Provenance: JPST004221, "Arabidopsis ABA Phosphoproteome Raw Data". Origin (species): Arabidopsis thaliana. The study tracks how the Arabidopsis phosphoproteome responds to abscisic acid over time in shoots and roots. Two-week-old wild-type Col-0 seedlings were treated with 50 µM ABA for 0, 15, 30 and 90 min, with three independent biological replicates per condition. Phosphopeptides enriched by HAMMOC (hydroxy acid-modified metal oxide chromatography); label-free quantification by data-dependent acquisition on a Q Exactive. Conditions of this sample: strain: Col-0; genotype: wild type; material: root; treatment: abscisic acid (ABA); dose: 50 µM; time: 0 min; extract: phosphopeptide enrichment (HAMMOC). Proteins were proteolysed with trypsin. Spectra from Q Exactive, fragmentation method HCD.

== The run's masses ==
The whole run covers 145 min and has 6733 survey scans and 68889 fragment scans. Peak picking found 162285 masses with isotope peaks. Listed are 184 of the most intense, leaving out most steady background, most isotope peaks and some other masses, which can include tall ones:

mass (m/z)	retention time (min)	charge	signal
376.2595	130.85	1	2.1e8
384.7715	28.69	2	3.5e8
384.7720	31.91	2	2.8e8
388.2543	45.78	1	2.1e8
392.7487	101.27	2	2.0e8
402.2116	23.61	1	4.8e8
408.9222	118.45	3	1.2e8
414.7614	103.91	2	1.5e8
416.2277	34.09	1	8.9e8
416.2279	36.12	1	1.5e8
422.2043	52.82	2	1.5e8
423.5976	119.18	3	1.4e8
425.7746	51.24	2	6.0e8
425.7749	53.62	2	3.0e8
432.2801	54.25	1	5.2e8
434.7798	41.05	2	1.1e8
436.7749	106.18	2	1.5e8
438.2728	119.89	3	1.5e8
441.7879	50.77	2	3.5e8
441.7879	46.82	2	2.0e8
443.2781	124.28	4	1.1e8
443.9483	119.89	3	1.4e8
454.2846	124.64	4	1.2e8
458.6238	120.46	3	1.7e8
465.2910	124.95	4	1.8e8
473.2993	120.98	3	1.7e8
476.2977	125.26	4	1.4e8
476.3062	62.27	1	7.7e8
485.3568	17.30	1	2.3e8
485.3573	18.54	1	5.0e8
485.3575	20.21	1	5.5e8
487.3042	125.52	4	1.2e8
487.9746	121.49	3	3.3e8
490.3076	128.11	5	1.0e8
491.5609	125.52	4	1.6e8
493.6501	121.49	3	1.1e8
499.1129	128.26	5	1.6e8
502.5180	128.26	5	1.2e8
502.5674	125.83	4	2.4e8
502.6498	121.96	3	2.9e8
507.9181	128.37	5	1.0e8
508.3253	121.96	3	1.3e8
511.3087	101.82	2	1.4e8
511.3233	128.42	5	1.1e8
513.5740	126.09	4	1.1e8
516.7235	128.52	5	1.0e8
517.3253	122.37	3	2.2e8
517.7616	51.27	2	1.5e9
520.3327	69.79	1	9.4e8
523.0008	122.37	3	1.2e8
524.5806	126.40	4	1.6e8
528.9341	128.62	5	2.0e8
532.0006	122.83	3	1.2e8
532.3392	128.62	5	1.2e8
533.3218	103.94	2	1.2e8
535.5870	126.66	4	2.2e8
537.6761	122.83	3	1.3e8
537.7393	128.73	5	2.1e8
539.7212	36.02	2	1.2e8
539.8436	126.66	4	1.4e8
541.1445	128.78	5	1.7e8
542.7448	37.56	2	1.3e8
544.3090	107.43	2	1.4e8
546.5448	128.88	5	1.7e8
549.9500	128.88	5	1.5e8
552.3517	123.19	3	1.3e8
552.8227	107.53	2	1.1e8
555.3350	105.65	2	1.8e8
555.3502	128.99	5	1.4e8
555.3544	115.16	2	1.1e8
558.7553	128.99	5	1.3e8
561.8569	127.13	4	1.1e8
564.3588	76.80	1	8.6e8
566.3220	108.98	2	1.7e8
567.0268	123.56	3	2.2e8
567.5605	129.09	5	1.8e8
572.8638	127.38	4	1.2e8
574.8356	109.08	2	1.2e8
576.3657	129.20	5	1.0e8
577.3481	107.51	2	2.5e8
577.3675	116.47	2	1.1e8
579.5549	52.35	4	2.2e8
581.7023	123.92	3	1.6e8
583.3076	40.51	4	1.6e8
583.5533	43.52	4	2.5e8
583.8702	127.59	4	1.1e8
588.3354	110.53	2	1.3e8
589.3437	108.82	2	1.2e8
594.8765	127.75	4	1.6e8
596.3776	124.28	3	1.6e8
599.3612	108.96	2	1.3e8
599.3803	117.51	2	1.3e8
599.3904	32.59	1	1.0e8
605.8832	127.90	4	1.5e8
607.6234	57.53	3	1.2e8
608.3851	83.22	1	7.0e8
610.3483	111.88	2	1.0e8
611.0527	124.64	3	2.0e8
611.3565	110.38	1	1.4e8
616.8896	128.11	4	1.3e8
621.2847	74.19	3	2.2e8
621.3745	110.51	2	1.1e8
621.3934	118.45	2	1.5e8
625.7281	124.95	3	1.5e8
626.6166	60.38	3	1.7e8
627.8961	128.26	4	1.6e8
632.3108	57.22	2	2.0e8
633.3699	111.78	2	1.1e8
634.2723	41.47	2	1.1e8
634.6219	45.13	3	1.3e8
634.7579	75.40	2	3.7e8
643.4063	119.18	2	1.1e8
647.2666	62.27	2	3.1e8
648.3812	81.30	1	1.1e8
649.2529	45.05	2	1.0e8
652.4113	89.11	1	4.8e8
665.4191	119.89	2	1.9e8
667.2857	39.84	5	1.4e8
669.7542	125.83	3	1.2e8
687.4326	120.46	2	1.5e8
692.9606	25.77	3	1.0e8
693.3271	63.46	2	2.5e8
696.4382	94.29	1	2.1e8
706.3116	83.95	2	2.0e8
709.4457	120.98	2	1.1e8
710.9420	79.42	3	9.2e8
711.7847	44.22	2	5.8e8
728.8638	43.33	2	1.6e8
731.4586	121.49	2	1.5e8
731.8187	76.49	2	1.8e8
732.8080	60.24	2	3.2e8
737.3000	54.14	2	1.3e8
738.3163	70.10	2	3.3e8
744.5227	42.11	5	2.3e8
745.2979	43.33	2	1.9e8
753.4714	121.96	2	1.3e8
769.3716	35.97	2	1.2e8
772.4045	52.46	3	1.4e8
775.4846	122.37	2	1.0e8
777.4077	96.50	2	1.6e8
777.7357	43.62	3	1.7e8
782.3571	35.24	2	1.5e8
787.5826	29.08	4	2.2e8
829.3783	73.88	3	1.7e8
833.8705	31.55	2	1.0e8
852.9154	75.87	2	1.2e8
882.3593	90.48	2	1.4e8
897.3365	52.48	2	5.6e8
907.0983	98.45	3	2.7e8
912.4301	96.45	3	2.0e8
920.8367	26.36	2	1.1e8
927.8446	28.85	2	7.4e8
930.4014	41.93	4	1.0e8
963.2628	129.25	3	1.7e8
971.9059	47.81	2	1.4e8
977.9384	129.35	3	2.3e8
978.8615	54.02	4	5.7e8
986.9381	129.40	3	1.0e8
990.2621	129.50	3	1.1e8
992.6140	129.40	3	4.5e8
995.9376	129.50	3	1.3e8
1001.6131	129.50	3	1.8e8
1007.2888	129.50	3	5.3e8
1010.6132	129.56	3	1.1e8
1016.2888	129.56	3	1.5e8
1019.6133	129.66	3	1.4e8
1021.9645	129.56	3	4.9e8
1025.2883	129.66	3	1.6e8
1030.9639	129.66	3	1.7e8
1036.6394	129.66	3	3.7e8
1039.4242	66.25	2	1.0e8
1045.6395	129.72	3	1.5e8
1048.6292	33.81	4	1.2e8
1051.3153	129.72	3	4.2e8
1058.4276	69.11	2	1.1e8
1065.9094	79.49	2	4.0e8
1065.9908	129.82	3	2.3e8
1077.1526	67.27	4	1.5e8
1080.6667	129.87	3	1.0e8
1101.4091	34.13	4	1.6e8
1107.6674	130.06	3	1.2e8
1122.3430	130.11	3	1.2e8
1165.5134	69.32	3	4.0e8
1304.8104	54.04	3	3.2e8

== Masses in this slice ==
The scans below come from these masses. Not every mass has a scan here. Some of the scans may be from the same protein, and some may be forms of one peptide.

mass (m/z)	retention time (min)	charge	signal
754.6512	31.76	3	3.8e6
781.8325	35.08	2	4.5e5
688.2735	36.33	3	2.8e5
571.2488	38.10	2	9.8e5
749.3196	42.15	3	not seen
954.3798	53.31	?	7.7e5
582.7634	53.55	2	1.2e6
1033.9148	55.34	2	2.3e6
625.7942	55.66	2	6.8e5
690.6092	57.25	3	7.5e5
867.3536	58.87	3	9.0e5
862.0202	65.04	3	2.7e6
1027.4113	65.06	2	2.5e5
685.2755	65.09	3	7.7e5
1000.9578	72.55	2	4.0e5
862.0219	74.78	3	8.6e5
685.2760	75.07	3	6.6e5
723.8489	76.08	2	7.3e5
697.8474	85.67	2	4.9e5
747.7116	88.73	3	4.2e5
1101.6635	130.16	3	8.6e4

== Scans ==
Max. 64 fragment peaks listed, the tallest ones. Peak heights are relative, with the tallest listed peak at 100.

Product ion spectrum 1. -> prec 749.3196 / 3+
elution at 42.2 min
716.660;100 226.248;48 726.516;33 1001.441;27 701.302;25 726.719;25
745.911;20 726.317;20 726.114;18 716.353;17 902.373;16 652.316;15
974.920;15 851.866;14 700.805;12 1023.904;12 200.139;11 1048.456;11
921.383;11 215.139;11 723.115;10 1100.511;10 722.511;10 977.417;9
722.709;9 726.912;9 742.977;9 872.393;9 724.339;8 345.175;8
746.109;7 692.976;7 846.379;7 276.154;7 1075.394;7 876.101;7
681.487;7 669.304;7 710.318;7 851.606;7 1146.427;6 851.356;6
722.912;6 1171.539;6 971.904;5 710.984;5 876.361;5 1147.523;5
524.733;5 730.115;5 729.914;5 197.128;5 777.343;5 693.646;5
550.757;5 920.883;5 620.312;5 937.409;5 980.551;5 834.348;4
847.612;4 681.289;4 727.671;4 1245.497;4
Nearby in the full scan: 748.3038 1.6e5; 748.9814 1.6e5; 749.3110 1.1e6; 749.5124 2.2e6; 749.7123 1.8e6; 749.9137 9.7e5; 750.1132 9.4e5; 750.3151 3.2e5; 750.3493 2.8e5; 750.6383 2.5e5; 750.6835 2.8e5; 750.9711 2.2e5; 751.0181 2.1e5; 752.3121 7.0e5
Proposed sequence: AKGEEEEEVVAMEEDKS(ph)EK 90%
Protein: Nucleolar protein 56 (At1g56110, A0A178WNA8)
Explained peaks:
  200.139 b2
  276.154 y2
  345.175 y3-H3PO4
  524.733 y9-H3PO4²⁺
  550.757 b10²⁺
  716.660 precursor-H3PO4³⁺
  846.379 y7-H3PO4
  902.373 b8
  974.920 y17-H3PO4²⁺
  977.417 y8-H3PO4
  1001.441 b9
  1023.904 y17²⁺
  1048.456 y9-H3PO4
  1075.394 y8
  1100.511 b10
  1146.427 y9
  1147.523 y10-H3PO4
  1171.539 b11
  1245.497 y10

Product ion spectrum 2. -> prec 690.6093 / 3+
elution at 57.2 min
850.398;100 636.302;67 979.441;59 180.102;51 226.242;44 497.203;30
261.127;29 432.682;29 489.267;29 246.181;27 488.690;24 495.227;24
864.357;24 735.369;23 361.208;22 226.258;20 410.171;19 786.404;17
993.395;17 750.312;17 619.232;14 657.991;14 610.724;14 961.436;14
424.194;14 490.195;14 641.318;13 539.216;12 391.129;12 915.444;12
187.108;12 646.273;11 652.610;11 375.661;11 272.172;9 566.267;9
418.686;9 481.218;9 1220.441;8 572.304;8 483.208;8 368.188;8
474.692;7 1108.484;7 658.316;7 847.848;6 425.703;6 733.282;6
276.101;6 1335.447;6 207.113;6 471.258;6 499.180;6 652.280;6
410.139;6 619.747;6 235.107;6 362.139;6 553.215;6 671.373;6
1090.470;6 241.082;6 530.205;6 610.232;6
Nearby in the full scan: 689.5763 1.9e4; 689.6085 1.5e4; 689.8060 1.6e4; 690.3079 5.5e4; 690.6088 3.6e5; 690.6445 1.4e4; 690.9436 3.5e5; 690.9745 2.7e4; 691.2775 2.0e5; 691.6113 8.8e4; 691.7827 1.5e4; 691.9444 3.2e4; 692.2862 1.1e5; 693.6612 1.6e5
Proposed sequence: LM(ox)YAAS(ph)DNEEDVM(ox)QDVK 99%
Protein: Nuclear pore complex protein NUP96 (NUP96, Q8LLD0)
Explained peaks:
  207.113 internal YA-CO
  235.107 internal YA
  246.181 y2
  261.127 b2
  276.101 internal M(ox)Q
  361.208 y3
  362.139 internal DVM(ox)
  368.188 y6²⁺
  391.129 internal M(ox)QD
  424.194 b3
  425.703 y7²⁺
  471.258 y4-H2O
  481.218 y8-H2O²⁺
  489.267 y4
  490.195 internal DVM(ox)Q
  495.227 b4
  566.267 b5
  572.304 y5-CH4SO
  636.302 y5
  671.373 y6-CH4SO
  735.369 y6
  750.312 b7-H3PO4
  786.404 y7-CH4SO
  850.398 y7
  864.357 b8-H3PO4
  915.444 y8-CH4SO
  961.436 y8-H2O
  979.441 y8
  993.395 b9-H3PO4
  1090.470 y9-H2O
  1108.484 y9
  1335.447 b11

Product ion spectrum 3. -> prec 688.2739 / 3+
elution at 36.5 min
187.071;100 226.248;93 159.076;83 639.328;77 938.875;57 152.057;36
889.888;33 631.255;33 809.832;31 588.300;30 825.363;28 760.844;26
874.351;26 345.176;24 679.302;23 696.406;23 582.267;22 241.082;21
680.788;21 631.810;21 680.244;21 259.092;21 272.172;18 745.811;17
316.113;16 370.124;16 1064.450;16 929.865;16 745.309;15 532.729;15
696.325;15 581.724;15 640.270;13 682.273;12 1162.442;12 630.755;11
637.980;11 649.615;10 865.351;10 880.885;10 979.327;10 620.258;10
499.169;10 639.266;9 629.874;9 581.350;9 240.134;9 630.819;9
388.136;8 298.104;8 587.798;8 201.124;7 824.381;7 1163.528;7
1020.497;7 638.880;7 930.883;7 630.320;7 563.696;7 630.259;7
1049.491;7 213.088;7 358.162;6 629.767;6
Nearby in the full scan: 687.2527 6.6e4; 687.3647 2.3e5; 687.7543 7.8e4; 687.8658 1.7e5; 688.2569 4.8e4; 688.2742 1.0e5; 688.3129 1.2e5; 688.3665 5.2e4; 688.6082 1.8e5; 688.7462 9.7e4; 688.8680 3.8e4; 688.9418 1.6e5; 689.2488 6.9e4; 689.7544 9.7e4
Proposed sequence: GEEEEEVVAM(ox)EEDKS(ph)EK 99%
Protein: Nucleolar protein 56 (At1g56110, A0A178WNA8)
Explained peaks:
  159.076 a2
  187.071 b2
  241.082 internal EE-H2O
  259.092 internal EE
  298.104 b3-H2O
  316.113 b3
  345.176 y3-H3PO4
  358.162 internal EEV
  370.124 internal EEE-H2O
  388.136 internal EEE
  532.729 y9-H3PO4²⁺
  581.724 y9²⁺
  582.267 y10-H3PO4²⁺
  588.300 y5-H3PO4
  631.255 y10²⁺
  680.788 y11²⁺
  682.273 precursor-H2O³⁺
  696.325 y12-H3PO4²⁺
  745.309 y12²⁺
  745.811 y12²⁺ isotope
  760.844 y13-H3PO4²⁺
  809.832 y13²⁺
  825.363 y14-H3PO4²⁺
  865.351 y14-H2O²⁺
  874.351 y14²⁺
  889.888 y15-H3PO4²⁺
  929.865 y15-H2O²⁺
  938.875 y15²⁺
  1064.450 y9-H3PO4
  1162.442 y9
  1163.528 y10-H3PO4

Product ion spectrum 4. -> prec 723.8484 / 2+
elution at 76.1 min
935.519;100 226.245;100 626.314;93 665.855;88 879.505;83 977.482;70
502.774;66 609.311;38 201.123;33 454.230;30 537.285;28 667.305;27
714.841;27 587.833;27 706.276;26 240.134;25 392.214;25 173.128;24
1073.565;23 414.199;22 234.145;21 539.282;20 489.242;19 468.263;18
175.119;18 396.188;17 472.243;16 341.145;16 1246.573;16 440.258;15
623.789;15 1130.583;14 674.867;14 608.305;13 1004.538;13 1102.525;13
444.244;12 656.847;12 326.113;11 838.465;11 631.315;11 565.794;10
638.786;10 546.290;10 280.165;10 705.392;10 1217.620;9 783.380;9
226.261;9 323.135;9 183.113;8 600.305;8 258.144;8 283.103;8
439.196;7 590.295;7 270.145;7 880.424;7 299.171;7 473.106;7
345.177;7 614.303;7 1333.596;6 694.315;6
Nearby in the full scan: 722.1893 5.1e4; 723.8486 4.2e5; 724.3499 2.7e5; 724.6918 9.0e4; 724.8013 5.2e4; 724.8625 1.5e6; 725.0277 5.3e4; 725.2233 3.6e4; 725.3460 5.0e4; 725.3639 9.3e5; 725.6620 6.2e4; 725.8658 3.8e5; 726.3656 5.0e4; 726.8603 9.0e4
Proposed sequence: LSGSS(ph)PIVSFGTSK 99%
Protein: Protein STICHEL-like 4 (At5g45720, F4KEM0)
Explained peaks:
  173.128 a2
  183.113 b2-H2O
  201.123 b2
  234.145 y2
  240.134 b3-H2O
  258.144 b3
  345.177 b4
  392.214 y4
  414.199 b5-H3PO4
  468.263 y9²⁺
  502.774 y10-H3PO4²⁺
  539.282 y5
  546.290 y11-H3PO4²⁺
  608.305 y6-H2O
  623.789 y12²⁺
  626.314 y6
  667.305 y13²⁺
  714.841 precursor-H2O²⁺
  838.465 y8
  935.519 y9
  1004.538 y10-H3PO4
  1102.525 y10
  1246.573 y12
  1333.596 y13

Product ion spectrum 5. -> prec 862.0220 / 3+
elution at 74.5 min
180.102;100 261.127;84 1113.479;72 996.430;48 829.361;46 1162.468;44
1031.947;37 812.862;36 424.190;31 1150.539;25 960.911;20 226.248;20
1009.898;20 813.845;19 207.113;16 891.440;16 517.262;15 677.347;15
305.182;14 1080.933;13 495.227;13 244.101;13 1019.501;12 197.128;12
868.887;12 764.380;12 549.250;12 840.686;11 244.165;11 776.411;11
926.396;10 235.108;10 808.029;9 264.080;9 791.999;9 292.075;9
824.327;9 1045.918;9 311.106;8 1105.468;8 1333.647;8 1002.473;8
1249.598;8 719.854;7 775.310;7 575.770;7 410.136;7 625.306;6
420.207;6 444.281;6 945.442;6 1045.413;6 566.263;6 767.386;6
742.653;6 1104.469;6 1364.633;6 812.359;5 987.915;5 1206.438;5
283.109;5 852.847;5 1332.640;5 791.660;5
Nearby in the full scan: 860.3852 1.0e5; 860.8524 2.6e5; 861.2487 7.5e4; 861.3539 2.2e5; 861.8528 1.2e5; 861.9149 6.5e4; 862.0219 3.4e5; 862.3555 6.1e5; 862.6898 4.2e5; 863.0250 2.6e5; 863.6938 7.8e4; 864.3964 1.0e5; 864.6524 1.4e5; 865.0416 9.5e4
Relative to scan 2, this peptide measures about 514.24 Da heavier. The peaks in common include that scan's b2, b3, b4 and b5. Moved by the same mass, divided by the ion's charge: that scan's y5 to 1150.539 (y10 here), y6 to 1249.598 (y11 here), y6²⁺ to 625.306 (y11²⁺ here), y7 to 1364.633 (y12 here).
Proposed sequence: LM(ox)YAAS(ph)DNEEDVMQDVKEDSAK 99%
Protein: Nuclear pore complex protein NUP96 (NUP96, Q8LLD0)
Explained peaks:
  197.128 b2-CH4SO
  207.113 internal YA-CO
  235.108 internal YA
  261.127 b2
  283.109 internal M(ox)Y-CO
  305.182 y3
  311.106 internal M(ox)Y
  420.207 y4
  424.190 b3
  495.227 b4
  549.250 y5
  566.263 b5
  575.770 y10²⁺
  625.306 y11²⁺
  677.347 y6
  775.310 y20³⁺
  776.411 y7
  824.327 y21³⁺
  829.361 precursor-H3PO4³⁺
  840.686 precursor-CH4SO³⁺
  868.887 y15²⁺
  891.440 y8
  926.396 y16²⁺
  960.911 y17-H3PO4²⁺
  996.430 y18-H3PO4²⁺
  1002.473 y9-NH3
  1009.898 y17²⁺
  1019.501 y9
  1031.947 y19-H3PO4²⁺
  1045.413 y18²⁺
  1045.918 y18²⁺ isotope
  1080.933 y19²⁺
  1113.479 y20-H3PO4²⁺
  1150.539 y10
  1162.468 y20²⁺
  1249.598 y11
  1364.633 y12

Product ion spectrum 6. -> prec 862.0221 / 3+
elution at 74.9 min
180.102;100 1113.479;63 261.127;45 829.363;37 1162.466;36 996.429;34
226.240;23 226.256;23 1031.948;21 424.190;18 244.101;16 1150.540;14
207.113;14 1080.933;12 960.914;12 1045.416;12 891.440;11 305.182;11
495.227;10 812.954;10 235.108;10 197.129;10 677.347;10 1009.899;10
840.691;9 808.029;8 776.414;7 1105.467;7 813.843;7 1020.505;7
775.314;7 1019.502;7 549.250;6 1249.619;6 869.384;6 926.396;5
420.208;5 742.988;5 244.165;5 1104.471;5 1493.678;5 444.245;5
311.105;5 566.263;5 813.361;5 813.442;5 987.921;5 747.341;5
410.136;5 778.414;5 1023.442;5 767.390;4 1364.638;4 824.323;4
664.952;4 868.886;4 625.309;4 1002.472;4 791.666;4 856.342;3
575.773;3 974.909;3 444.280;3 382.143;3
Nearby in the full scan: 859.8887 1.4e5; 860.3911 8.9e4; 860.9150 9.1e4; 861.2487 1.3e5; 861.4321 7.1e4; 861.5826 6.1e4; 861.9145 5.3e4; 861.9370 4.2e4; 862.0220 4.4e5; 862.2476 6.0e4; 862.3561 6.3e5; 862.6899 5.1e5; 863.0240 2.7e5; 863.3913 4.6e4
The same precursor as scan 5 and at about the same time. Recurring here: scan 5's y15²⁺, y16²⁺, y17²⁺, y18²⁺, y19²⁺, y20²⁺, y20³⁺ and y21³⁺.
Proposed sequence: LM(ox)YAAS(ph)DNEEDVMQDVKEDSAK 99%
Protein: Nuclear pore complex protein NUP96 (NUP96, Q8LLD0)
Explained peaks:
  197.129 b2-CH4SO
  207.113 internal YA-CO
  235.108 internal YA
  261.127 b2
  305.182 y3
  311.105 internal M(ox)Y
  382.143 internal M(ox)YA
  420.208 y4
  424.190 b3
  495.227 b4
  549.250 y5
  566.263 b5
  575.773 y10²⁺
  625.309 y11²⁺
  677.347 y6
  747.341 y13²⁺
  775.314 y20³⁺
  776.414 y7
  824.323 y21³⁺
  829.363 precursor-H3PO4³⁺
  840.691 precursor-CH4SO³⁺
  856.342 precursor-NH3³⁺
  868.886 y15²⁺
  869.384 y15²⁺ isotope
  891.440 y8
  926.396 y16²⁺
  960.914 y17-H3PO4²⁺
  996.429 y18-H3PO4²⁺
  1002.472 y9-NH3
  1009.899 y17²⁺
  1019.502 y9
  1020.505 y9 isotope
  1031.948 y19-H3PO4²⁺
  1045.416 y18²⁺
  1080.933 y19²⁺
  1113.479 y20-H3PO4²⁺
  1150.540 y10
  1162.466 y20²⁺
  1249.619 y11
  1364.638 y12
  1493.678 y13

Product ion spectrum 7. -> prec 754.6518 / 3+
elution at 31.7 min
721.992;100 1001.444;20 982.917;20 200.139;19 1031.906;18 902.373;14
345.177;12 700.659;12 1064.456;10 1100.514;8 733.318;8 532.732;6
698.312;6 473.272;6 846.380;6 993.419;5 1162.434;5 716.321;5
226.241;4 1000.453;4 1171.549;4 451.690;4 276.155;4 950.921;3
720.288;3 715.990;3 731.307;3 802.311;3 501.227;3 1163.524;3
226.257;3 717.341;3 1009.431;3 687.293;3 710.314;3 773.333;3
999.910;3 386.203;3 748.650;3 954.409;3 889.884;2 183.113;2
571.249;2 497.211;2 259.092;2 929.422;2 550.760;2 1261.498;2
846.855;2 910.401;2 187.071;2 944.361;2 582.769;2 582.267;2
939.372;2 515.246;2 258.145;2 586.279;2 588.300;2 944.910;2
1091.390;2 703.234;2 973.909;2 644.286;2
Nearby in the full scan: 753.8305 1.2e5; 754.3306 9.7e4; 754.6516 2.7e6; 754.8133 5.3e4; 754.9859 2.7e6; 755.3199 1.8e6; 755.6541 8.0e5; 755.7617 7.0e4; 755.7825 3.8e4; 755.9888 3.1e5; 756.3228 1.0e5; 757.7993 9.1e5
Compared with scan 1, the neutral mass is about 16.00 Da heavier. Shared peaks include scan 1's b2, b8, b9, b10, b10²⁺, b11 and y2. Moved by the same mass, divided by the ion's charge: scan 1's y8 to 1091.390, y9 to 1162.434, y10 to 1261.498, y17²⁺ to 1031.906.
Proposed sequence: AKGEEEEEVVAM(ox)EEDKS(ph)EK 99%
Protein: Nucleolar protein 56 (At1g56110, A0A178WNA8)
Explained peaks:
  183.113 b2-NH3
  187.071 internal GE
  200.139 b2
  258.145 y2-H2O
  259.092 internal EE
  276.155 y2
  345.177 y3-H3PO4
  386.203 b4
  451.690 b8²⁺
  473.272 y4-H3PO4
  497.211 y8-H3PO4²⁺
  501.227 b9²⁺
  515.246 b5
  532.732 y9-H3PO4²⁺
  550.760 b10²⁺
  571.249 y4
  582.267 y10-H3PO4²⁺
  582.769 y10-H3PO4²⁺ isotope
  586.279 b11²⁺
  588.300 y5-H3PO4
  644.286 b6
  717.341 y6-H3PO4
  721.992 precursor-H3PO4³⁺
  733.318 precursor-CH4SO³⁺
  748.650 precursor-H2O³⁺
  773.333 b7
  846.380 y7-H3PO4
  889.884 y15-H3PO4²⁺
  902.373 b8
  910.401 b16²⁺
  944.361 y7
  944.910 b17-H3PO4²⁺
  954.409 y16-H3PO4²⁺
  982.917 y17-H3PO4²⁺
  993.419 y8-H3PO4
  999.910 y17-CH4SO²⁺
  1001.444 b9
  1009.431 b18-H3PO4²⁺
  1031.906 y17²⁺
  1064.456 y9-H3PO4
  1091.390 y8
  1100.514 b10
  1162.434 y9
  1163.524 y10-H3PO4
  1171.549 b11
  1261.498 y10

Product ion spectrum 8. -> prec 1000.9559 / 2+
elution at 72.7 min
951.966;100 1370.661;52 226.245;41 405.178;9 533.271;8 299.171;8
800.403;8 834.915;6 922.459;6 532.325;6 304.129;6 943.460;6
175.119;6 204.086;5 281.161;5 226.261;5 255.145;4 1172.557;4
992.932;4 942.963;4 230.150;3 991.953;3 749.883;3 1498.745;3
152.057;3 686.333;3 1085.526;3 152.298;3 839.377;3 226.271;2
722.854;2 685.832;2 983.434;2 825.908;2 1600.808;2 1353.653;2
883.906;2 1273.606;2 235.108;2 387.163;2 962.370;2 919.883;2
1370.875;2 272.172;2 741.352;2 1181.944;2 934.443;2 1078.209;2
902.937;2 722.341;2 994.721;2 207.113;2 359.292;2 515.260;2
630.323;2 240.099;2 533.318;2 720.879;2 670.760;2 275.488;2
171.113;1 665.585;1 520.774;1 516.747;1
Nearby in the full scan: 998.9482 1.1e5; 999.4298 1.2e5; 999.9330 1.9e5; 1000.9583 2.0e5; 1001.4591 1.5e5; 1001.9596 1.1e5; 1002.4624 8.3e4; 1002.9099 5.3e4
Proposed sequence: SFS(ph)TKPTSYSSSEPIFR 98%
Protein: Small polypeptide DEVIL 18 (DVL18, Q8LE84)
Explained peaks:
  175.119 y1
  207.113 a2
  230.150 internal TK
  235.108 b2
  304.129 b3-H3PO4
  405.178 b4-H3PO4
  532.325 y4
  533.271 b5-H3PO4
  630.323 b6-H3PO4
  685.832 y12²⁺
  686.333 y12²⁺ isotope
  749.883 y13²⁺
  800.403 y14²⁺
  834.915 y15-H3PO4²⁺
  883.906 y15²⁺
  922.459 y8
  951.966 precursor-H3PO4²⁺
  991.953 precursor-H2O²⁺
  1085.526 y9
  1172.557 y10
  1273.606 y11
  1370.661 y12
  1498.745 y13

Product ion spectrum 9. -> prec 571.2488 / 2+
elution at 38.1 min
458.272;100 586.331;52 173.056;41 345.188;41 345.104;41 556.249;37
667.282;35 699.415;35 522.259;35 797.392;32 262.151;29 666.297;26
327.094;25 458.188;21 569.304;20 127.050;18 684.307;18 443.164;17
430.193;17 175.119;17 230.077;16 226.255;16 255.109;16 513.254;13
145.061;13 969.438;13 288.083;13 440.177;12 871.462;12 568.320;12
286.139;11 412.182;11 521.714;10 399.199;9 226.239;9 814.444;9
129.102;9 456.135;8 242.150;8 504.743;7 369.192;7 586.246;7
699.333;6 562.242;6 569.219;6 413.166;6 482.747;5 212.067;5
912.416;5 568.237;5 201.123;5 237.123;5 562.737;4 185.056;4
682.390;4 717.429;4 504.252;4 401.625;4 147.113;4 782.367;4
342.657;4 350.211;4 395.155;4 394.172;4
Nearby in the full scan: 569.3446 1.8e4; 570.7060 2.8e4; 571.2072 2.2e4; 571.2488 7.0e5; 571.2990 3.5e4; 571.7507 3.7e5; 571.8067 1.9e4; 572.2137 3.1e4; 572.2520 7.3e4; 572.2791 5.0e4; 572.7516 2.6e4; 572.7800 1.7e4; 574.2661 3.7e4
Proposed sequence: GDGDLQLT(ph)SR 55%; or GDGDLQLTS(ph)R 45%
Protein: hypothetical protein (AT9943_LOCUS5230, A0A7G2E234)
Explained peaks, assuming the first:
  145.061 a2
  173.056 b2
  175.119 y1
  212.067 b3-H2O
  230.077 b3
  242.150 internal LQ
  262.151 y2
  286.139 internal GDL
  288.083 internal DGD
  327.094 b4-H2O
  342.657 y5²⁺
  345.104 b4
  345.188 y3-H3PO4
  350.211 y6-H3PO4²⁺
  399.199 y6²⁺
  430.193 a5
  440.177 b5-H2O
  443.164 y3
  458.188 b5
  458.272 y4-H3PO4
  522.259 precursor-H3PO4²⁺
  556.249 y4
  562.242 precursor-H2O²⁺
  562.737 precursor-NH3²⁺
  568.237 b6-H2O
  569.219 b6-NH3
  586.246 b6
  586.331 y5-H3PO4
  666.297 y5-H2O
  667.282 y5-NH3
  684.307 y5
  699.333 b7
  699.415 y6-H3PO4
  782.367 b8-H3PO4
  797.392 y6
  814.444 y7-H3PO4
  871.462 y8-H3PO4
  912.416 y7
  969.438 y8

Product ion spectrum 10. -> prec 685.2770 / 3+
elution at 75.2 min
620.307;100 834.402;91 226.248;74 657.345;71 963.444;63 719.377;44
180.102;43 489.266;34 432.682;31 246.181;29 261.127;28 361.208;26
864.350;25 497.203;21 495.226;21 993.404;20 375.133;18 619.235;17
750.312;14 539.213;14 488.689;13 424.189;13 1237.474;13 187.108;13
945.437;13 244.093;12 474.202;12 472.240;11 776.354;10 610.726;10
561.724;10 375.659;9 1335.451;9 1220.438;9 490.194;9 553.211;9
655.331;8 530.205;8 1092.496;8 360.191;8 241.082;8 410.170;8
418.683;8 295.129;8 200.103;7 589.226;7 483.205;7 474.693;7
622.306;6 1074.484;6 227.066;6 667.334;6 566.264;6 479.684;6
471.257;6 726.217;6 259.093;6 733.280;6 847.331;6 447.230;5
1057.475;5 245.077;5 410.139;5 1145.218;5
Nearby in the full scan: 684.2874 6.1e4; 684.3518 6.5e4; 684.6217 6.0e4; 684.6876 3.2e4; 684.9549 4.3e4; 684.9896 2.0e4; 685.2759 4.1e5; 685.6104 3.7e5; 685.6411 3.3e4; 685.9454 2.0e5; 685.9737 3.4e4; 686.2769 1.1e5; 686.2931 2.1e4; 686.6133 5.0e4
Against scan 2, the neutral mass is about 16.00 Da lighter. The peaks in common include scan 2's b2, b3, b4, b5, b11, y2, y3 and y4. Shifted by that mass, divided by the ion's charge: that scan's y5 to 620.307, y6 to 719.377, y6²⁺ to 360.191, y7 to 834.402, y8 to 963.444.
Proposed sequence: LM(ox)YAAS(ph)DNEEDVMQDVK 99%
Protein: Nuclear pore complex protein NUP96 (NUP96, Q8LLD0)
Explained peaks:
  227.066 internal ED-H2O
  241.082 internal EE-H2O
  244.093 internal NE
  245.077 internal ED
  246.181 y2
  259.093 internal EE
  261.127 b2
  360.191 y6²⁺
  361.208 y3
  375.133 internal MQD
  424.189 b3
  471.257 y4-H2O
  472.240 y4-NH3
  474.202 internal DVMQ
  489.266 y4
  495.226 b4
  566.264 b5
  620.307 y5
  719.377 y6
  750.312 b7-H3PO4
  834.402 y7
  864.350 b8-H3PO4
  945.437 y8-H2O
  963.444 y8
  993.404 b9-H3PO4
  1074.484 y9-H2O
  1092.496 y9
  1237.474 b11-H3PO4
  1335.451 b11

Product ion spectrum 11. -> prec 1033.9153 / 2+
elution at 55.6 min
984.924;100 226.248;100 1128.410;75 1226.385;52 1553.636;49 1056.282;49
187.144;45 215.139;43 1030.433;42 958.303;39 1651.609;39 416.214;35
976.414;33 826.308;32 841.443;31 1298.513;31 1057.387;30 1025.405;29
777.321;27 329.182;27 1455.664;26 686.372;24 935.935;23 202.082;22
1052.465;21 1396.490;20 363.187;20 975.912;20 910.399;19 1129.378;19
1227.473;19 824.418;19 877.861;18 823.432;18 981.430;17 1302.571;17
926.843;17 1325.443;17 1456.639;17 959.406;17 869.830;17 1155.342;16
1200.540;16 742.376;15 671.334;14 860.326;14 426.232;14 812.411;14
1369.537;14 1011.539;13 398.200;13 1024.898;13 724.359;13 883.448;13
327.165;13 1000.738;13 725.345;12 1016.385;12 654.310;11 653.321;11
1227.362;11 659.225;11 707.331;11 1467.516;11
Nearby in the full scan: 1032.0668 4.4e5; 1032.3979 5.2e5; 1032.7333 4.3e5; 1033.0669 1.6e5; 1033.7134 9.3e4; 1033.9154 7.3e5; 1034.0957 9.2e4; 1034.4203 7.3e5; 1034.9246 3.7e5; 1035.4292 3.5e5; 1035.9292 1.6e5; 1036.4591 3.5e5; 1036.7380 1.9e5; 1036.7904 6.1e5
Proposed sequence: TLNSPSAAVAVS(ph)DDS(ph)ESEK 85%; or TLNSPSAAVAVSDDS(ph)ES(ph)EK 10%; or TLNSPSAAVAVS(ph)DDSES(ph)EK 5%
Protein: Transcription factor STKL1 (STKL1, Q8LG05)
Explained peaks, assuming the first:
  187.144 a2
  202.082 internal NS
  215.139 b2
  327.165 internal PSAA
  329.182 b3
  363.187 y3
  398.200 b4-H2O
  416.214 b4
  426.232 internal PSAAV
  653.321 b7-H2O
  654.310 b7-NH3
  659.225 y5
  671.334 b7
  724.359 b8-H2O
  725.345 b8-NH3
  742.376 b8
  777.321 y15-H3PO4²⁺
  823.432 b9-H2O
  824.418 b9-NH3
  826.308 y15²⁺
  841.443 b9
  869.830 y16²⁺
  877.861 y17-H3PO4²⁺
  926.843 y17²⁺
  958.303 y8-H3PO4
  984.924 precursor-H3PO4²⁺
  1011.539 b11
  1024.898 precursor-H2O²⁺
  1025.405 precursor-NH3²⁺
  1056.282 y8
  1057.387 y9-H3PO4
  1128.410 y10-H3PO4
  1155.342 y9
  1226.385 y10
  1227.473 y11-H3PO4
  1298.513 y12-H3PO4
  1325.443 y11
  1369.537 y13-H3PO4
  1396.490 y12
  1467.516 y13
  1553.636 y15-H3PO4
  1651.609 y15

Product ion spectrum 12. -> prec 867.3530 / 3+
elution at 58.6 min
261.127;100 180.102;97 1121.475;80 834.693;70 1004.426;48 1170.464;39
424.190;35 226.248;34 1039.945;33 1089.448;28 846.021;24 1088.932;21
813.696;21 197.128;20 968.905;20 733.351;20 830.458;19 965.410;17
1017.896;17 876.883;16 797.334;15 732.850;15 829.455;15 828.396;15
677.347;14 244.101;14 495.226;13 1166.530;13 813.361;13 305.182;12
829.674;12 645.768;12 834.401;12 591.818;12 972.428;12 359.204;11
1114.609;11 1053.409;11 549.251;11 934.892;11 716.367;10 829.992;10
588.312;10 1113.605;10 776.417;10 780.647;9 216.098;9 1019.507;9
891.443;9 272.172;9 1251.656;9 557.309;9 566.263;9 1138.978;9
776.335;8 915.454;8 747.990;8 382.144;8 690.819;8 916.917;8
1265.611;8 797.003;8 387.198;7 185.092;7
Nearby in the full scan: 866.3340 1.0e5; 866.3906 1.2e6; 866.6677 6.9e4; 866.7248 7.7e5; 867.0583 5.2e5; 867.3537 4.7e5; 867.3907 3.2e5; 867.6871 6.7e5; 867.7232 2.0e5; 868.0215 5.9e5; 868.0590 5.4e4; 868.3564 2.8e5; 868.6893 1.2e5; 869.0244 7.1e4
Relative to scan 6, the neutral mass is about 15.99 Da heavier. The peaks in common include that scan's b4, b5, y3, y5, y6, y7, y8 and y9. Shifted by that mass, divided by the ion's charge: that scan's y10 to 1166.530, y11 to 1265.611, y15²⁺ to 876.883, y17²⁺ to 1017.896, y18²⁺ to 1053.409.
Proposed sequence: LM(ox)YAAS(ph)DNEEDVM(ox)QDVKEDSAK 99%
Protein: Nuclear pore complex protein NUP96 (NUP96, Q8LLD0)
Explained peaks:
  197.128 b2-CH4SO
  261.127 b2
  305.182 y3
  382.144 internal M(ox)YA
  424.190 b3
  495.226 b4
  549.251 y5
  566.263 b5
  677.347 y6
  690.819 y12²⁺
  776.417 y7
  780.647 y20³⁺
  834.693 precursor-H3PO4³⁺
  846.021 precursor-CH4SO³⁺
  876.883 y15²⁺
  891.443 y8
  968.905 y17-H3PO4²⁺
  1004.426 y18-H3PO4²⁺
  1017.896 y17²⁺
  1019.507 y9
  1039.945 y19-H3PO4²⁺
  1053.409 y18²⁺
  1088.932 y19²⁺
  1121.475 y20-H3PO4²⁺
  1166.530 y10
  1170.464 y20²⁺
  1265.611 y11

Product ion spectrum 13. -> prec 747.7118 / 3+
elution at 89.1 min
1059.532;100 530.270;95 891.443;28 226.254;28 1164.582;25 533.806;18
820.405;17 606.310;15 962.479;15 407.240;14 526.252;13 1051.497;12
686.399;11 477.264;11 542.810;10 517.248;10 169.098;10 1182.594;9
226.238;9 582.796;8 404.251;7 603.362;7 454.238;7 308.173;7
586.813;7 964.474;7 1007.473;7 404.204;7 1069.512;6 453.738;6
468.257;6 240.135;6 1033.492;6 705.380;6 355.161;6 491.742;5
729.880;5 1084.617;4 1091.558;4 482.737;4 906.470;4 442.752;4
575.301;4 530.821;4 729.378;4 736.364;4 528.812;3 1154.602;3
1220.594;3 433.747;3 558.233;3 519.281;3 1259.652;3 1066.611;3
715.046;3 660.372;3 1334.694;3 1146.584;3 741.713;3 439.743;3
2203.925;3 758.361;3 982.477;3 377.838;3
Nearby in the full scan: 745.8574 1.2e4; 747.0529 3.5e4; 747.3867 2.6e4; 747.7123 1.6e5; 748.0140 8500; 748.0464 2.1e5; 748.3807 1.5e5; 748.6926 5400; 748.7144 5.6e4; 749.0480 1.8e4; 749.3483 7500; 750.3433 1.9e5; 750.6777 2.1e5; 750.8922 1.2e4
Proposed sequence: VAHVPVT(ph)PTSLPAADVSDSGLK 99%
Protein: phosphoenolpyruvate carboxykinase (ATP) (C24_LOCUS26722, A0A5S9YHV0)
Explained peaks:
  169.098 internal PA
  240.135 internal PAA
  308.173 b3
  355.161 internal PAAD
  404.251 y4
  407.240 b4
  442.752 b9-H3PO4²⁺
  482.737 b9-H2O²⁺
  491.742 b9²⁺
  519.281 y5
  526.252 b10-H2O²⁺
  530.270 y11²⁺
  542.810 b11-H3PO4²⁺
  582.796 b11-H2O²⁺
  586.813 y12²⁺
  603.362 b6
  606.310 y6
  686.399 b7-H3PO4
  705.380 y7
  715.046 precursor-H3PO4³⁺
  729.378 y15²⁺
  729.880 y15²⁺ isotope
  741.713 precursor-H2O³⁺
  820.405 y8
  891.443 y9
  962.479 y10
  964.474 b9-H2O
  982.477 b9
  1051.497 b10-H2O
  1059.532 y11
  1069.512 b10
  1084.617 b11-H3PO4
  1154.602 y12-H2O
  1164.582 b11-H2O
  1182.594 b11
  1259.652 y13

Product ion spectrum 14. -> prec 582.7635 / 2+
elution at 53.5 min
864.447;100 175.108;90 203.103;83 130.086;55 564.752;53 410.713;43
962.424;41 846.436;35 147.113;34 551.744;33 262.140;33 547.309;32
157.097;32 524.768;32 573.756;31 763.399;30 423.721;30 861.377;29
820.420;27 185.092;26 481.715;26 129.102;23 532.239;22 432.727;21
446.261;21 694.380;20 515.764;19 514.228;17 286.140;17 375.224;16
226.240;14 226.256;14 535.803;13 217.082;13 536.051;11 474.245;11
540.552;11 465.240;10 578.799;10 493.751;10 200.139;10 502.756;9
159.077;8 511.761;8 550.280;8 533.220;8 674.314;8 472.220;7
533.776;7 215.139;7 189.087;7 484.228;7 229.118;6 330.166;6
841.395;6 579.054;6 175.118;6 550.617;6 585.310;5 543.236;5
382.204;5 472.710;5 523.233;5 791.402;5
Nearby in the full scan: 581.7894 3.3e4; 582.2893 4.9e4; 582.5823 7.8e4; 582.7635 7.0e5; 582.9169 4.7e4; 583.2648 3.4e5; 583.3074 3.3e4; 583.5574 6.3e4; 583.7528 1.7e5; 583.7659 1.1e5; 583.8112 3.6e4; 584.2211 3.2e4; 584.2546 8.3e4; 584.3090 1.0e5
Proposed sequence: TTTS(ph)FTALDK 99%
Protein: Sodium/hydrogen exchanger 5 (NHX5, Q8S396)
Explained peaks:
  129.102 y1-H2O
  130.086 y1-NH3
  147.113 y1
  175.108 a2
  185.092 b2-H2O
  203.103 b2
  229.118 internal LD
  262.140 y2
  286.140 b3-H2O
  375.224 y3
  382.204 y7-H3PO4²⁺
  432.727 y8-H3PO4²⁺
  446.261 y4
  472.710 y8-H2O²⁺
  481.715 y8²⁺
  523.233 y9-H2O²⁺
  532.239 y9²⁺
  533.776 precursor-H3PO4²⁺
  547.309 y5
  573.756 precursor-H2O²⁺
  694.380 y6
  763.399 y7-H3PO4
  861.377 y7
  864.447 y8-H3PO4
  962.424 y8

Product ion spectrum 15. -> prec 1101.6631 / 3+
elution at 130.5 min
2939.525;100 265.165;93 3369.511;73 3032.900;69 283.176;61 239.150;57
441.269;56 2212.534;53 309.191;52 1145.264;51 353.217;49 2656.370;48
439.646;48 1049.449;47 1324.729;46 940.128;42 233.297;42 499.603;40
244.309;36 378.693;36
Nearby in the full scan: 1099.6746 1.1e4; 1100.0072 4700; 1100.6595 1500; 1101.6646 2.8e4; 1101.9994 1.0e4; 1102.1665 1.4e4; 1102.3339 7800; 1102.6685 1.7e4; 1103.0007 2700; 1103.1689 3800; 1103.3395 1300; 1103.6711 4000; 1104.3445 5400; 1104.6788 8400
Proposed sequence: unidentified

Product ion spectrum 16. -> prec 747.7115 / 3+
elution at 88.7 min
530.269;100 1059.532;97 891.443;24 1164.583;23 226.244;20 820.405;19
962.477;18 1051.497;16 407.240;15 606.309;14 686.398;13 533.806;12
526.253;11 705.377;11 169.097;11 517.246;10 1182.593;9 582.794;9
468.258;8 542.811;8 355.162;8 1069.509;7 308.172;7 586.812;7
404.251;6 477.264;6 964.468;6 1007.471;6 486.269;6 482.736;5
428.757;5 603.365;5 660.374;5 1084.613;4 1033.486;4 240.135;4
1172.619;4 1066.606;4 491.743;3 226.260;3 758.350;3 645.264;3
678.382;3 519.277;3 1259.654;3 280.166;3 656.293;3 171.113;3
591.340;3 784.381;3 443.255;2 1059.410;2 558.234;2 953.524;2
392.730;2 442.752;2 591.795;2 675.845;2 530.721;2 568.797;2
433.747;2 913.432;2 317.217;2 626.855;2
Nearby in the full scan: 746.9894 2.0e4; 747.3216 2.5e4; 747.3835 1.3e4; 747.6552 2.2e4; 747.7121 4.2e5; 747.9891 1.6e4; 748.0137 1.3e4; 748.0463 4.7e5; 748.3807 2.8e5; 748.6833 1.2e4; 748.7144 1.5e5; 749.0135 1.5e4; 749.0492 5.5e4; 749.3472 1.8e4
Same precursor as scan 13 and at about the same time. The peaks in common include that scan's y7, y8, y9, y10, y11, y11²⁺, y12²⁺ and y13.
Proposed sequence: VAHVPVT(ph)PTSLPAADVSDSGLK 99%
Protein: phosphoenolpyruvate carboxykinase (ATP) (C24_LOCUS26722, A0A5S9YHV0)
Explained peaks:
  169.097 internal PA
  171.113 b2
  240.135 internal PAA
  308.172 b3
  317.217 y3
  355.162 internal PAAD
  404.251 y4
  407.240 b4
  442.752 b9-H3PO4²⁺
  443.255 b9-H3PO4²⁺ isotope
  482.736 b9-H2O²⁺
  486.269 b10-H3PO4²⁺
  491.743 b9²⁺
  519.277 y5
  526.253 b10-H2O²⁺
  530.269 y11²⁺
  542.811 b11-H3PO4²⁺
  582.794 b11-H2O²⁺
  586.812 y12²⁺
  591.340 b12-H3PO4²⁺
  591.795 b11²⁺
  603.365 b6
  606.309 y6
  626.855 b13-H3PO4²⁺
  675.845 b13²⁺
  686.398 b7-H3PO4
  705.377 y7
  784.381 b7
  820.405 y8
  891.443 y9
  962.477 y10
  964.468 b9-H2O
  1051.497 b10-H2O
  1059.532 y11
  1069.509 b10
  1084.613 b11-H3PO4
  1164.583 b11-H2O
  1172.619 y12
  1182.593 b11
  1259.654 y13

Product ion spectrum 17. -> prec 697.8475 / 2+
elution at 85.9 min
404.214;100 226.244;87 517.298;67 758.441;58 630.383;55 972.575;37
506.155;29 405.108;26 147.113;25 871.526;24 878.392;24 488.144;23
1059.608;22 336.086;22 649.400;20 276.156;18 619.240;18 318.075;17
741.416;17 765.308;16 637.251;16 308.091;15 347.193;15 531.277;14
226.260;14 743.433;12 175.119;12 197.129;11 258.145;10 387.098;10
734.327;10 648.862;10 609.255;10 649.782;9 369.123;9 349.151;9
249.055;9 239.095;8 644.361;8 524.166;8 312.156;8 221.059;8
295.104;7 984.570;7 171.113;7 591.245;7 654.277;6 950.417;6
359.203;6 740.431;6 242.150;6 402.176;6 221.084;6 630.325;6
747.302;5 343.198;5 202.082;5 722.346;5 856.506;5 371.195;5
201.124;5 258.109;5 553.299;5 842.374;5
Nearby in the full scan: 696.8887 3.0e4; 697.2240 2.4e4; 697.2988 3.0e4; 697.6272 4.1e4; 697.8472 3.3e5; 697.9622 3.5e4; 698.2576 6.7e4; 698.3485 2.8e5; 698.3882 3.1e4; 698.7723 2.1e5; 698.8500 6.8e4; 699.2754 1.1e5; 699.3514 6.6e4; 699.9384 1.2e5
Proposed sequence: C(triox)PSSTLQILGAEK 85%
Protein: Nucleolar protein 56 (At1g56110, A0A178WNA8)
Explained peaks:
  147.113 y1
  171.113 internal LG
  221.059 a2
  242.150 internal LQ
  249.055 b2
  258.109 internal GAE
  258.145 y2-H2O
  276.156 y2
  308.091 a3
  318.075 b3-H2O
  336.086 b3
  343.198 internal TLQ
  347.193 y3
  371.195 internal LGAE
  404.214 y4
  405.108 b4-H2O
  506.155 b5-H2O
  517.298 y5
  524.166 b5
  609.255 a6
  619.240 b6-H2O
  630.383 y6
  637.251 b6
  740.431 y7-H2O
  741.416 y7-NH3
  747.302 b7-H2O
  758.441 y7
  765.308 b7
  871.526 y8
  878.392 b8
  972.575 y9
  1059.608 y10

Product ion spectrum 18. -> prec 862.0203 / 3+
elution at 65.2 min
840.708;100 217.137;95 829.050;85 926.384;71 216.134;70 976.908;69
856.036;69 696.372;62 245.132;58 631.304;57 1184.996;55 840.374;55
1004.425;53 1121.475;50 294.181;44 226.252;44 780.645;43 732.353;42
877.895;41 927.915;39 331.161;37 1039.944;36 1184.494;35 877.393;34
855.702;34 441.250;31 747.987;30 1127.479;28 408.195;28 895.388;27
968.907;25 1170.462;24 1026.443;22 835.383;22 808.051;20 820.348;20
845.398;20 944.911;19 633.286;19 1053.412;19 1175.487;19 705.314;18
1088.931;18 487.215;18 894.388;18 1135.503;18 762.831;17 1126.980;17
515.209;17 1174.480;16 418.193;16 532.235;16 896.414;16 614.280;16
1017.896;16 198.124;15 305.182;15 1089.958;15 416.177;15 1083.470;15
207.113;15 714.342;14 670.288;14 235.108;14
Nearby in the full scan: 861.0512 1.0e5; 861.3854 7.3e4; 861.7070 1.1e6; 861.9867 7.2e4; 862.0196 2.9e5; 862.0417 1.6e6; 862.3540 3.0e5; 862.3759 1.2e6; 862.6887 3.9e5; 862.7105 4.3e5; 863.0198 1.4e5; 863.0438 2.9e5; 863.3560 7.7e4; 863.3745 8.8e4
Proposed sequence: LMYAAS(ph)DNEEDVM(ox)QDVKEDSAK 35%; or LMYAASDNEEDVM(ox)QDVKEDS(ph)AK 25%
Protein: Nuclear pore complex protein NUP96 (NUP96, Q8LLD0), if the peptide is right
Explained peaks, assuming the first:
  217.137 a2
  245.132 b2
  305.182 y3
  408.195 b3
  780.645 y20³⁺
  968.907 y17-H3PO4²⁺
  1004.425 y18-H3PO4²⁺
  1017.896 y17²⁺
  1039.944 y19-H3PO4²⁺
  1053.412 y18²⁺
  1088.931 y19²⁺
  1121.475 y20-H3PO4²⁺
  1170.462 y20²⁺

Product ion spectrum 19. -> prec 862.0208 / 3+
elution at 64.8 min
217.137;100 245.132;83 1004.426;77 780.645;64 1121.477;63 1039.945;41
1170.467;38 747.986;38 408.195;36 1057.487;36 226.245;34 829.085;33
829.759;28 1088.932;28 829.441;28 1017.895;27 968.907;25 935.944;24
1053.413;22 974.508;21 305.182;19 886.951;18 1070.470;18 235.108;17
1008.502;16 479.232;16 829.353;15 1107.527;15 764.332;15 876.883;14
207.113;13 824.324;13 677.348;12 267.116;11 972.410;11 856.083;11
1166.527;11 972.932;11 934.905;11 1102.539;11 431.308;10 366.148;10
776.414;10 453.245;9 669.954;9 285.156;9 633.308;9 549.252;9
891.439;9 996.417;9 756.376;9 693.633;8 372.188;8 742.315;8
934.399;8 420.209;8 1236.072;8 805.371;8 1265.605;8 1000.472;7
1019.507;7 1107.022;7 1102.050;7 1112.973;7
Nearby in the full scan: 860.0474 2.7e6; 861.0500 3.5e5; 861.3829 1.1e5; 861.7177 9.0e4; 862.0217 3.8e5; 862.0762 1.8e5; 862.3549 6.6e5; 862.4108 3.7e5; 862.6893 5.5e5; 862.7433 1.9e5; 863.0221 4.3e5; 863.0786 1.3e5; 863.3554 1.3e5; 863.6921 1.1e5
Same precursor as scan 5, but 10 min earlier. A modification may sit on another residue here, which would move the fragments between the two sites. Recurring here: scan 5's y3, y4, y5, y6, y7, y8, y9 and y21³⁺.
Proposed sequence: LMYAAS(ph)DNEEDVM(ox)QDVKEDSAK 99%
Protein: Nuclear pore complex protein NUP96 (NUP96, Q8LLD0)
Explained peaks:
  207.113 internal YA-CO
  217.137 a2
  235.108 internal YA
  245.132 b2
  305.182 y3
  366.148 internal MYA
  408.195 b3
  420.209 y4
  479.232 b4
  549.252 y5
  633.308 y11²⁺
  677.348 y6
  776.414 y7
  780.645 y20³⁺
  824.324 y21³⁺
  876.883 y15²⁺
  891.439 y8
  934.399 y16²⁺
  934.905 y16²⁺ isotope
  968.907 y17-H3PO4²⁺
  1004.426 y18-H3PO4²⁺
  1017.895 y17²⁺
  1019.507 y9
  1039.945 y19-H3PO4²⁺
  1053.413 y18²⁺
  1088.932 y19²⁺
  1102.539 y10-CH4SO
  1121.477 y20-H3PO4²⁺
  1166.527 y10
  1170.467 y20²⁺
  1265.605 y11

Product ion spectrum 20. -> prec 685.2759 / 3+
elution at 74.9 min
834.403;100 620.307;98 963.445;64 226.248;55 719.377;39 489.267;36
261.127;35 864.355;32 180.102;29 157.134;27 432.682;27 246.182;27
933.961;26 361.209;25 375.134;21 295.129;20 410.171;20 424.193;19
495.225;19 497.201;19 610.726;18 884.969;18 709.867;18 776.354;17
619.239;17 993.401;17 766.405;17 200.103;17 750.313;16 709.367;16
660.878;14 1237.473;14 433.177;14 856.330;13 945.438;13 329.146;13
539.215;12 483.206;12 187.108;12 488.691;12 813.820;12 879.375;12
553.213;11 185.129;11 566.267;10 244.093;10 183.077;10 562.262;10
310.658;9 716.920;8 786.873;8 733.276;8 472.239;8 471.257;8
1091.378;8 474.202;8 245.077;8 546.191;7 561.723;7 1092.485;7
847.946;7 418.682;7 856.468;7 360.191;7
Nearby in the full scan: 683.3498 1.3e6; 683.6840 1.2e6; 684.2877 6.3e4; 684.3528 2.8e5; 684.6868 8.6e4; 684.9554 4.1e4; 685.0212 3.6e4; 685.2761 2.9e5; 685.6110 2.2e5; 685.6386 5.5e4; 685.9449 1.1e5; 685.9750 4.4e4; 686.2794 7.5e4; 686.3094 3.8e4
Same precursor as scan 10 and at about the same time. The peaks in common include that scan's y3, y4, y5, y6, y6²⁺, y7, y8 and y9.
Proposed sequence: LM(ox)YAAS(ph)DNEEDVMQDVK 99%
Protein: Nuclear pore complex protein NUP96 (NUP96, Q8LLD0)
Explained peaks:
  244.093 internal NE
  245.077 internal ED
  246.182 y2
  261.127 b2
  310.658 y5²⁺
  360.191 y6²⁺
  361.209 y3
  375.134 internal MQD
  424.193 b3
  471.257 y4-H2O
  472.239 y4-NH3
  474.202 internal DVMQ
  489.267 y4
  495.225 b4
  566.267 b5
  620.307 y5
  719.377 y6
  750.313 b7-H3PO4
  834.403 y7
  864.355 b8-H3PO4
  945.438 y8-H2O
  963.445 y8
  993.401 b9-H3PO4
  1091.378 b9
  1092.485 y9
  1237.473 b11-H3PO4

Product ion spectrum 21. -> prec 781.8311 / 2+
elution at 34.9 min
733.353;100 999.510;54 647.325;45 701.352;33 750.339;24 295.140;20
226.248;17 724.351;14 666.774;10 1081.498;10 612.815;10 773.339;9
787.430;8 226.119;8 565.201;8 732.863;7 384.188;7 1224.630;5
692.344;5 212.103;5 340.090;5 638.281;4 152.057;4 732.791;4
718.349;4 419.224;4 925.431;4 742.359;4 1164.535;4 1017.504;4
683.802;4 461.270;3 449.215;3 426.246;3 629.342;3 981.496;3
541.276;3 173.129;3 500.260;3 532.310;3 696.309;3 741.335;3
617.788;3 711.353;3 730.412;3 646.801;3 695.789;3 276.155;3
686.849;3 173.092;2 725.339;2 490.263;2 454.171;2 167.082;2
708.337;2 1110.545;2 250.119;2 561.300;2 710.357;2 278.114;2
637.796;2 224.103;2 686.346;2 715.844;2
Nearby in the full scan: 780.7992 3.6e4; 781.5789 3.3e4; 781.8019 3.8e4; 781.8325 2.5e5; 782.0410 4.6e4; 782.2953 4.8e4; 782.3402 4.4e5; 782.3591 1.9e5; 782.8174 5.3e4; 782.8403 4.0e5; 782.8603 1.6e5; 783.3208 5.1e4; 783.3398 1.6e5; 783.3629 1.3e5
Proposed sequence: TAQT(ph)PEFM(ox)AAGQSK 90%
Protein: hypothetical protein (AT9943_LOCUS5230, A0A7G2E234)
Explained peaks:
  173.092 b2
  384.188 b4-H3PO4
  419.224 y4
  490.263 y5
  561.300 y6
  646.801 y12-H3PO4²⁺
  695.789 y12²⁺
  708.337 y7
  1017.504 y10-CH4SO
  1081.498 y10
  1164.535 y11-H3PO4

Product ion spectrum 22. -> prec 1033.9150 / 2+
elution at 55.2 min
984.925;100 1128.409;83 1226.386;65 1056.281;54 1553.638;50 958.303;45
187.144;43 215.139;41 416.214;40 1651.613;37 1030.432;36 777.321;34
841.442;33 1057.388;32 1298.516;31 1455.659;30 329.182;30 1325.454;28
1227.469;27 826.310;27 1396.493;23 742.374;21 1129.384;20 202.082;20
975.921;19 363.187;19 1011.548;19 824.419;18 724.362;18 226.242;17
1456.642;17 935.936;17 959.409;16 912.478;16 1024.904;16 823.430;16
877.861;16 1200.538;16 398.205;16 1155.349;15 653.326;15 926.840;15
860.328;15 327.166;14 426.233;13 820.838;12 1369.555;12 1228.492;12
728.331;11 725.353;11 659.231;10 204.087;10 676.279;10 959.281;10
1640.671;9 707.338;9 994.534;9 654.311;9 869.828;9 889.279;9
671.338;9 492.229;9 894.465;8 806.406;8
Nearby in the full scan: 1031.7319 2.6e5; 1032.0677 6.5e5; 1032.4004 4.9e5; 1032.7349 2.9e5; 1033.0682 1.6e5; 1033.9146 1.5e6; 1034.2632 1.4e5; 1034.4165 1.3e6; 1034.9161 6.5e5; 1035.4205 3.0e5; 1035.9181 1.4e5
Same precursor as scan 11 and at about the same time. Recurring here: that scan's y9, y10, y11, y12, y15, y15²⁺, y16²⁺ and y17²⁺.
Proposed sequence: TLNSPSAAVAVS(ph)DDS(ph)ESEK 99%
Protein: Transcription factor STKL1 (STKL1, Q8LG05)
Explained peaks:
  187.144 a2
  202.082 internal NS
  215.139 b2
  327.166 internal PSAA
  329.182 b3
  363.187 y3
  398.205 b4-H2O
  416.214 b4
  426.233 internal PSAAV
  492.229 y4
  653.326 b7-H2O
  654.311 b7-NH3
  659.231 y5
  671.338 b7
  676.279 y6-H3PO4
  724.362 b8-H2O
  725.353 b8-NH3
  742.374 b8
  777.321 y15-H3PO4²⁺
  820.838 y16-H3PO4²⁺
  823.430 b9-H2O
  824.419 b9-NH3
  826.310 y15²⁺
  841.442 b9
  869.828 y16²⁺
  877.861 y17-H3PO4²⁺
  889.279 y7
  894.465 b10-H2O
  912.478 b10
  926.840 y17²⁺
  958.303 y8-H3PO4
  984.925 precursor-H3PO4²⁺
  1011.548 b11
  1024.904 precursor-H2O²⁺
  1056.281 y8
  1128.409 y10-H3PO4
  1155.349 y9
  1226.386 y10
  1227.469 y11-H3PO4
  1298.516 y12-H3PO4
  1325.454 y11
  1369.555 y13-H3PO4
  1396.493 y12
  1553.638 y15-H3PO4
  1640.671 y16-H3PO4
  1651.613 y15

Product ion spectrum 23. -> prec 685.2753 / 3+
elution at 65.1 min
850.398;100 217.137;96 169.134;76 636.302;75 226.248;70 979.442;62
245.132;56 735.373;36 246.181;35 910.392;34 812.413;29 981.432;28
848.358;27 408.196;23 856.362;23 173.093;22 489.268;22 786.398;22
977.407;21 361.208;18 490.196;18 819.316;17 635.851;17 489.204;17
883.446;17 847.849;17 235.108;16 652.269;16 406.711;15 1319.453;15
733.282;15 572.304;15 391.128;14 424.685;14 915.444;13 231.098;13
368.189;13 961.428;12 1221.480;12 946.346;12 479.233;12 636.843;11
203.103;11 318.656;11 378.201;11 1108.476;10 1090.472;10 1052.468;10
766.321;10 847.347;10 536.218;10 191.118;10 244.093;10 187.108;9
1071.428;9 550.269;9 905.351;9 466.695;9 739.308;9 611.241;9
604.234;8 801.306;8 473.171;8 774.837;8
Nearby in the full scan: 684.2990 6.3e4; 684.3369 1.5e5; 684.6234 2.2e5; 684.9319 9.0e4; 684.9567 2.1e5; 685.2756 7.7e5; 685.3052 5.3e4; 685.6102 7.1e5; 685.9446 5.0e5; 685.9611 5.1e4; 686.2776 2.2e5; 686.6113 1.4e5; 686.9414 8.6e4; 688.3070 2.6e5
Same precursor as scan 20, but 10 min earlier. A modification may sit on another residue here, which would move the fragments between the two sites. Recurring here: that scan's y2, y3 and y4.
Proposed sequence: LMYAAS(ph)DNEEDVM(ox)QDVK 99%
Protein: Nuclear pore complex protein NUP96 (NUP96, Q8LLD0)
Explained peaks:
  217.137 a2
  235.108 internal YA
  244.093 internal NE
  245.132 b2
  246.181 y2
  318.656 y5²⁺
  361.208 y3
  368.189 y6²⁺
  391.128 internal M(ox)QD
  408.196 b3
  479.233 b4
  489.268 y4
  490.196 internal DVM(ox)Q
  550.269 b5
  572.304 y5-CH4SO
  636.302 y5
  735.373 y6
  739.308 y13-H3PO4²⁺
  774.837 y14-H3PO4²⁺
  786.398 y7-CH4SO
  848.358 b8-H3PO4
  850.398 y7
  856.362 y15-H3PO4²⁺
  905.351 y15²⁺
  915.444 y8-CH4SO
  946.346 b8
  961.428 y8-H2O
  977.407 b9-H3PO4
  979.442 y8
  1090.472 y9-H2O
  1108.476 y9
  1221.480 b11-H3PO4
  1319.453 b11

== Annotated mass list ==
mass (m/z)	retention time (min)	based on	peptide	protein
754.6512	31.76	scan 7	AKGEEEEEVVAM(ox)EEDKS(ph)EK	Nucleolar protein 56 (A0A178WNA8)
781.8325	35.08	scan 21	TAQT(ph)PEFM(ox)AAGQSK	hypothetical protein (A0A7G2E234)
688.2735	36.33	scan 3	GEEEEEVVAM(ox)EEDKS(ph)EK	Nucleolar protein 56 (A0A178WNA8)
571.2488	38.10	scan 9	GDGDLQLT(ph)SR (site uncertain)	hypothetical protein (A0A7G2E234)
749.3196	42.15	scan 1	AKGEEEEEVVAMEEDKS(ph)EK	Nucleolar protein 56 (A0A178WNA8)
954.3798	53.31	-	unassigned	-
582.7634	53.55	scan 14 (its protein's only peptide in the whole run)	TTTS(ph)FTALDK	NHX5 (rests on one peptide)
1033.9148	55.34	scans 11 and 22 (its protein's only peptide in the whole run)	TLNSPSAAVAVS(ph)DDS(ph)ESEK	STKL1 (rests on one peptide)
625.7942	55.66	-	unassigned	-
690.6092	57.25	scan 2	LM(ox)YAAS(ph)DNEEDVM(ox)QDVK	NUP96
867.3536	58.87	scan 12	LM(ox)YAAS(ph)DNEEDVM(ox)QDVKEDSAK	NUP96
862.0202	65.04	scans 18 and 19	LMYAAS(ph)DNEEDVM(ox)QDVKEDSAK	NUP96
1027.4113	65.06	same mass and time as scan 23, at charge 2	LMYAAS(ph)DNEEDVM(ox)QDVK	NUP96
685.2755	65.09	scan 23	LMYAAS(ph)DNEEDVM(ox)QDVK	NUP96
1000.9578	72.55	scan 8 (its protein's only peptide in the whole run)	SFS(ph)TKPTSYSSSEPIFR	DVL18 (rests on one peptide)
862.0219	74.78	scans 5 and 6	LM(ox)YAAS(ph)DNEEDVMQDVKEDSAK	NUP96
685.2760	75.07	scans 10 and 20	LM(ox)YAAS(ph)DNEEDVMQDVK	NUP96
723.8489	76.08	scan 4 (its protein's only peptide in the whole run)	LSGSS(ph)PIVSFGTSK	At5g45720 (rests on one peptide)
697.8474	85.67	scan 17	C(triox)PSSTLQILGAEK	Nucleolar protein 56 (A0A178WNA8)
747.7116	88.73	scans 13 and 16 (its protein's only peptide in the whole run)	VAHVPVT(ph)PTSLPAADVSDSGLK	phosphoenolpyruvate carboxykinase (ATP) (A0A5S9YHV0) (rests on one peptide)
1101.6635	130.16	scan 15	unassigned	-

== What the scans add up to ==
- Scans 1, 3, 7 and 17: 3 peptides of Nucleolar protein 56 (At1g56110, A0A178WNA8). These scans cover residues 324-336 and 453-471 of its 522 residues.
- Scans 2, 5, 6, 10, 12, 19, 20 and 23: 2 peptides of Nuclear pore complex protein NUP96 (NUP96, Q8LLD0). These scans cover residues 518-539 of its 1046 residues. Scan 18 may belong here too.
- Scans 9 and 21: 2 peptides of hypothetical protein (AT9943_LOCUS5230, A0A7G2E234). These scans cover residues 298-307 and 487-500 of its 655 residues.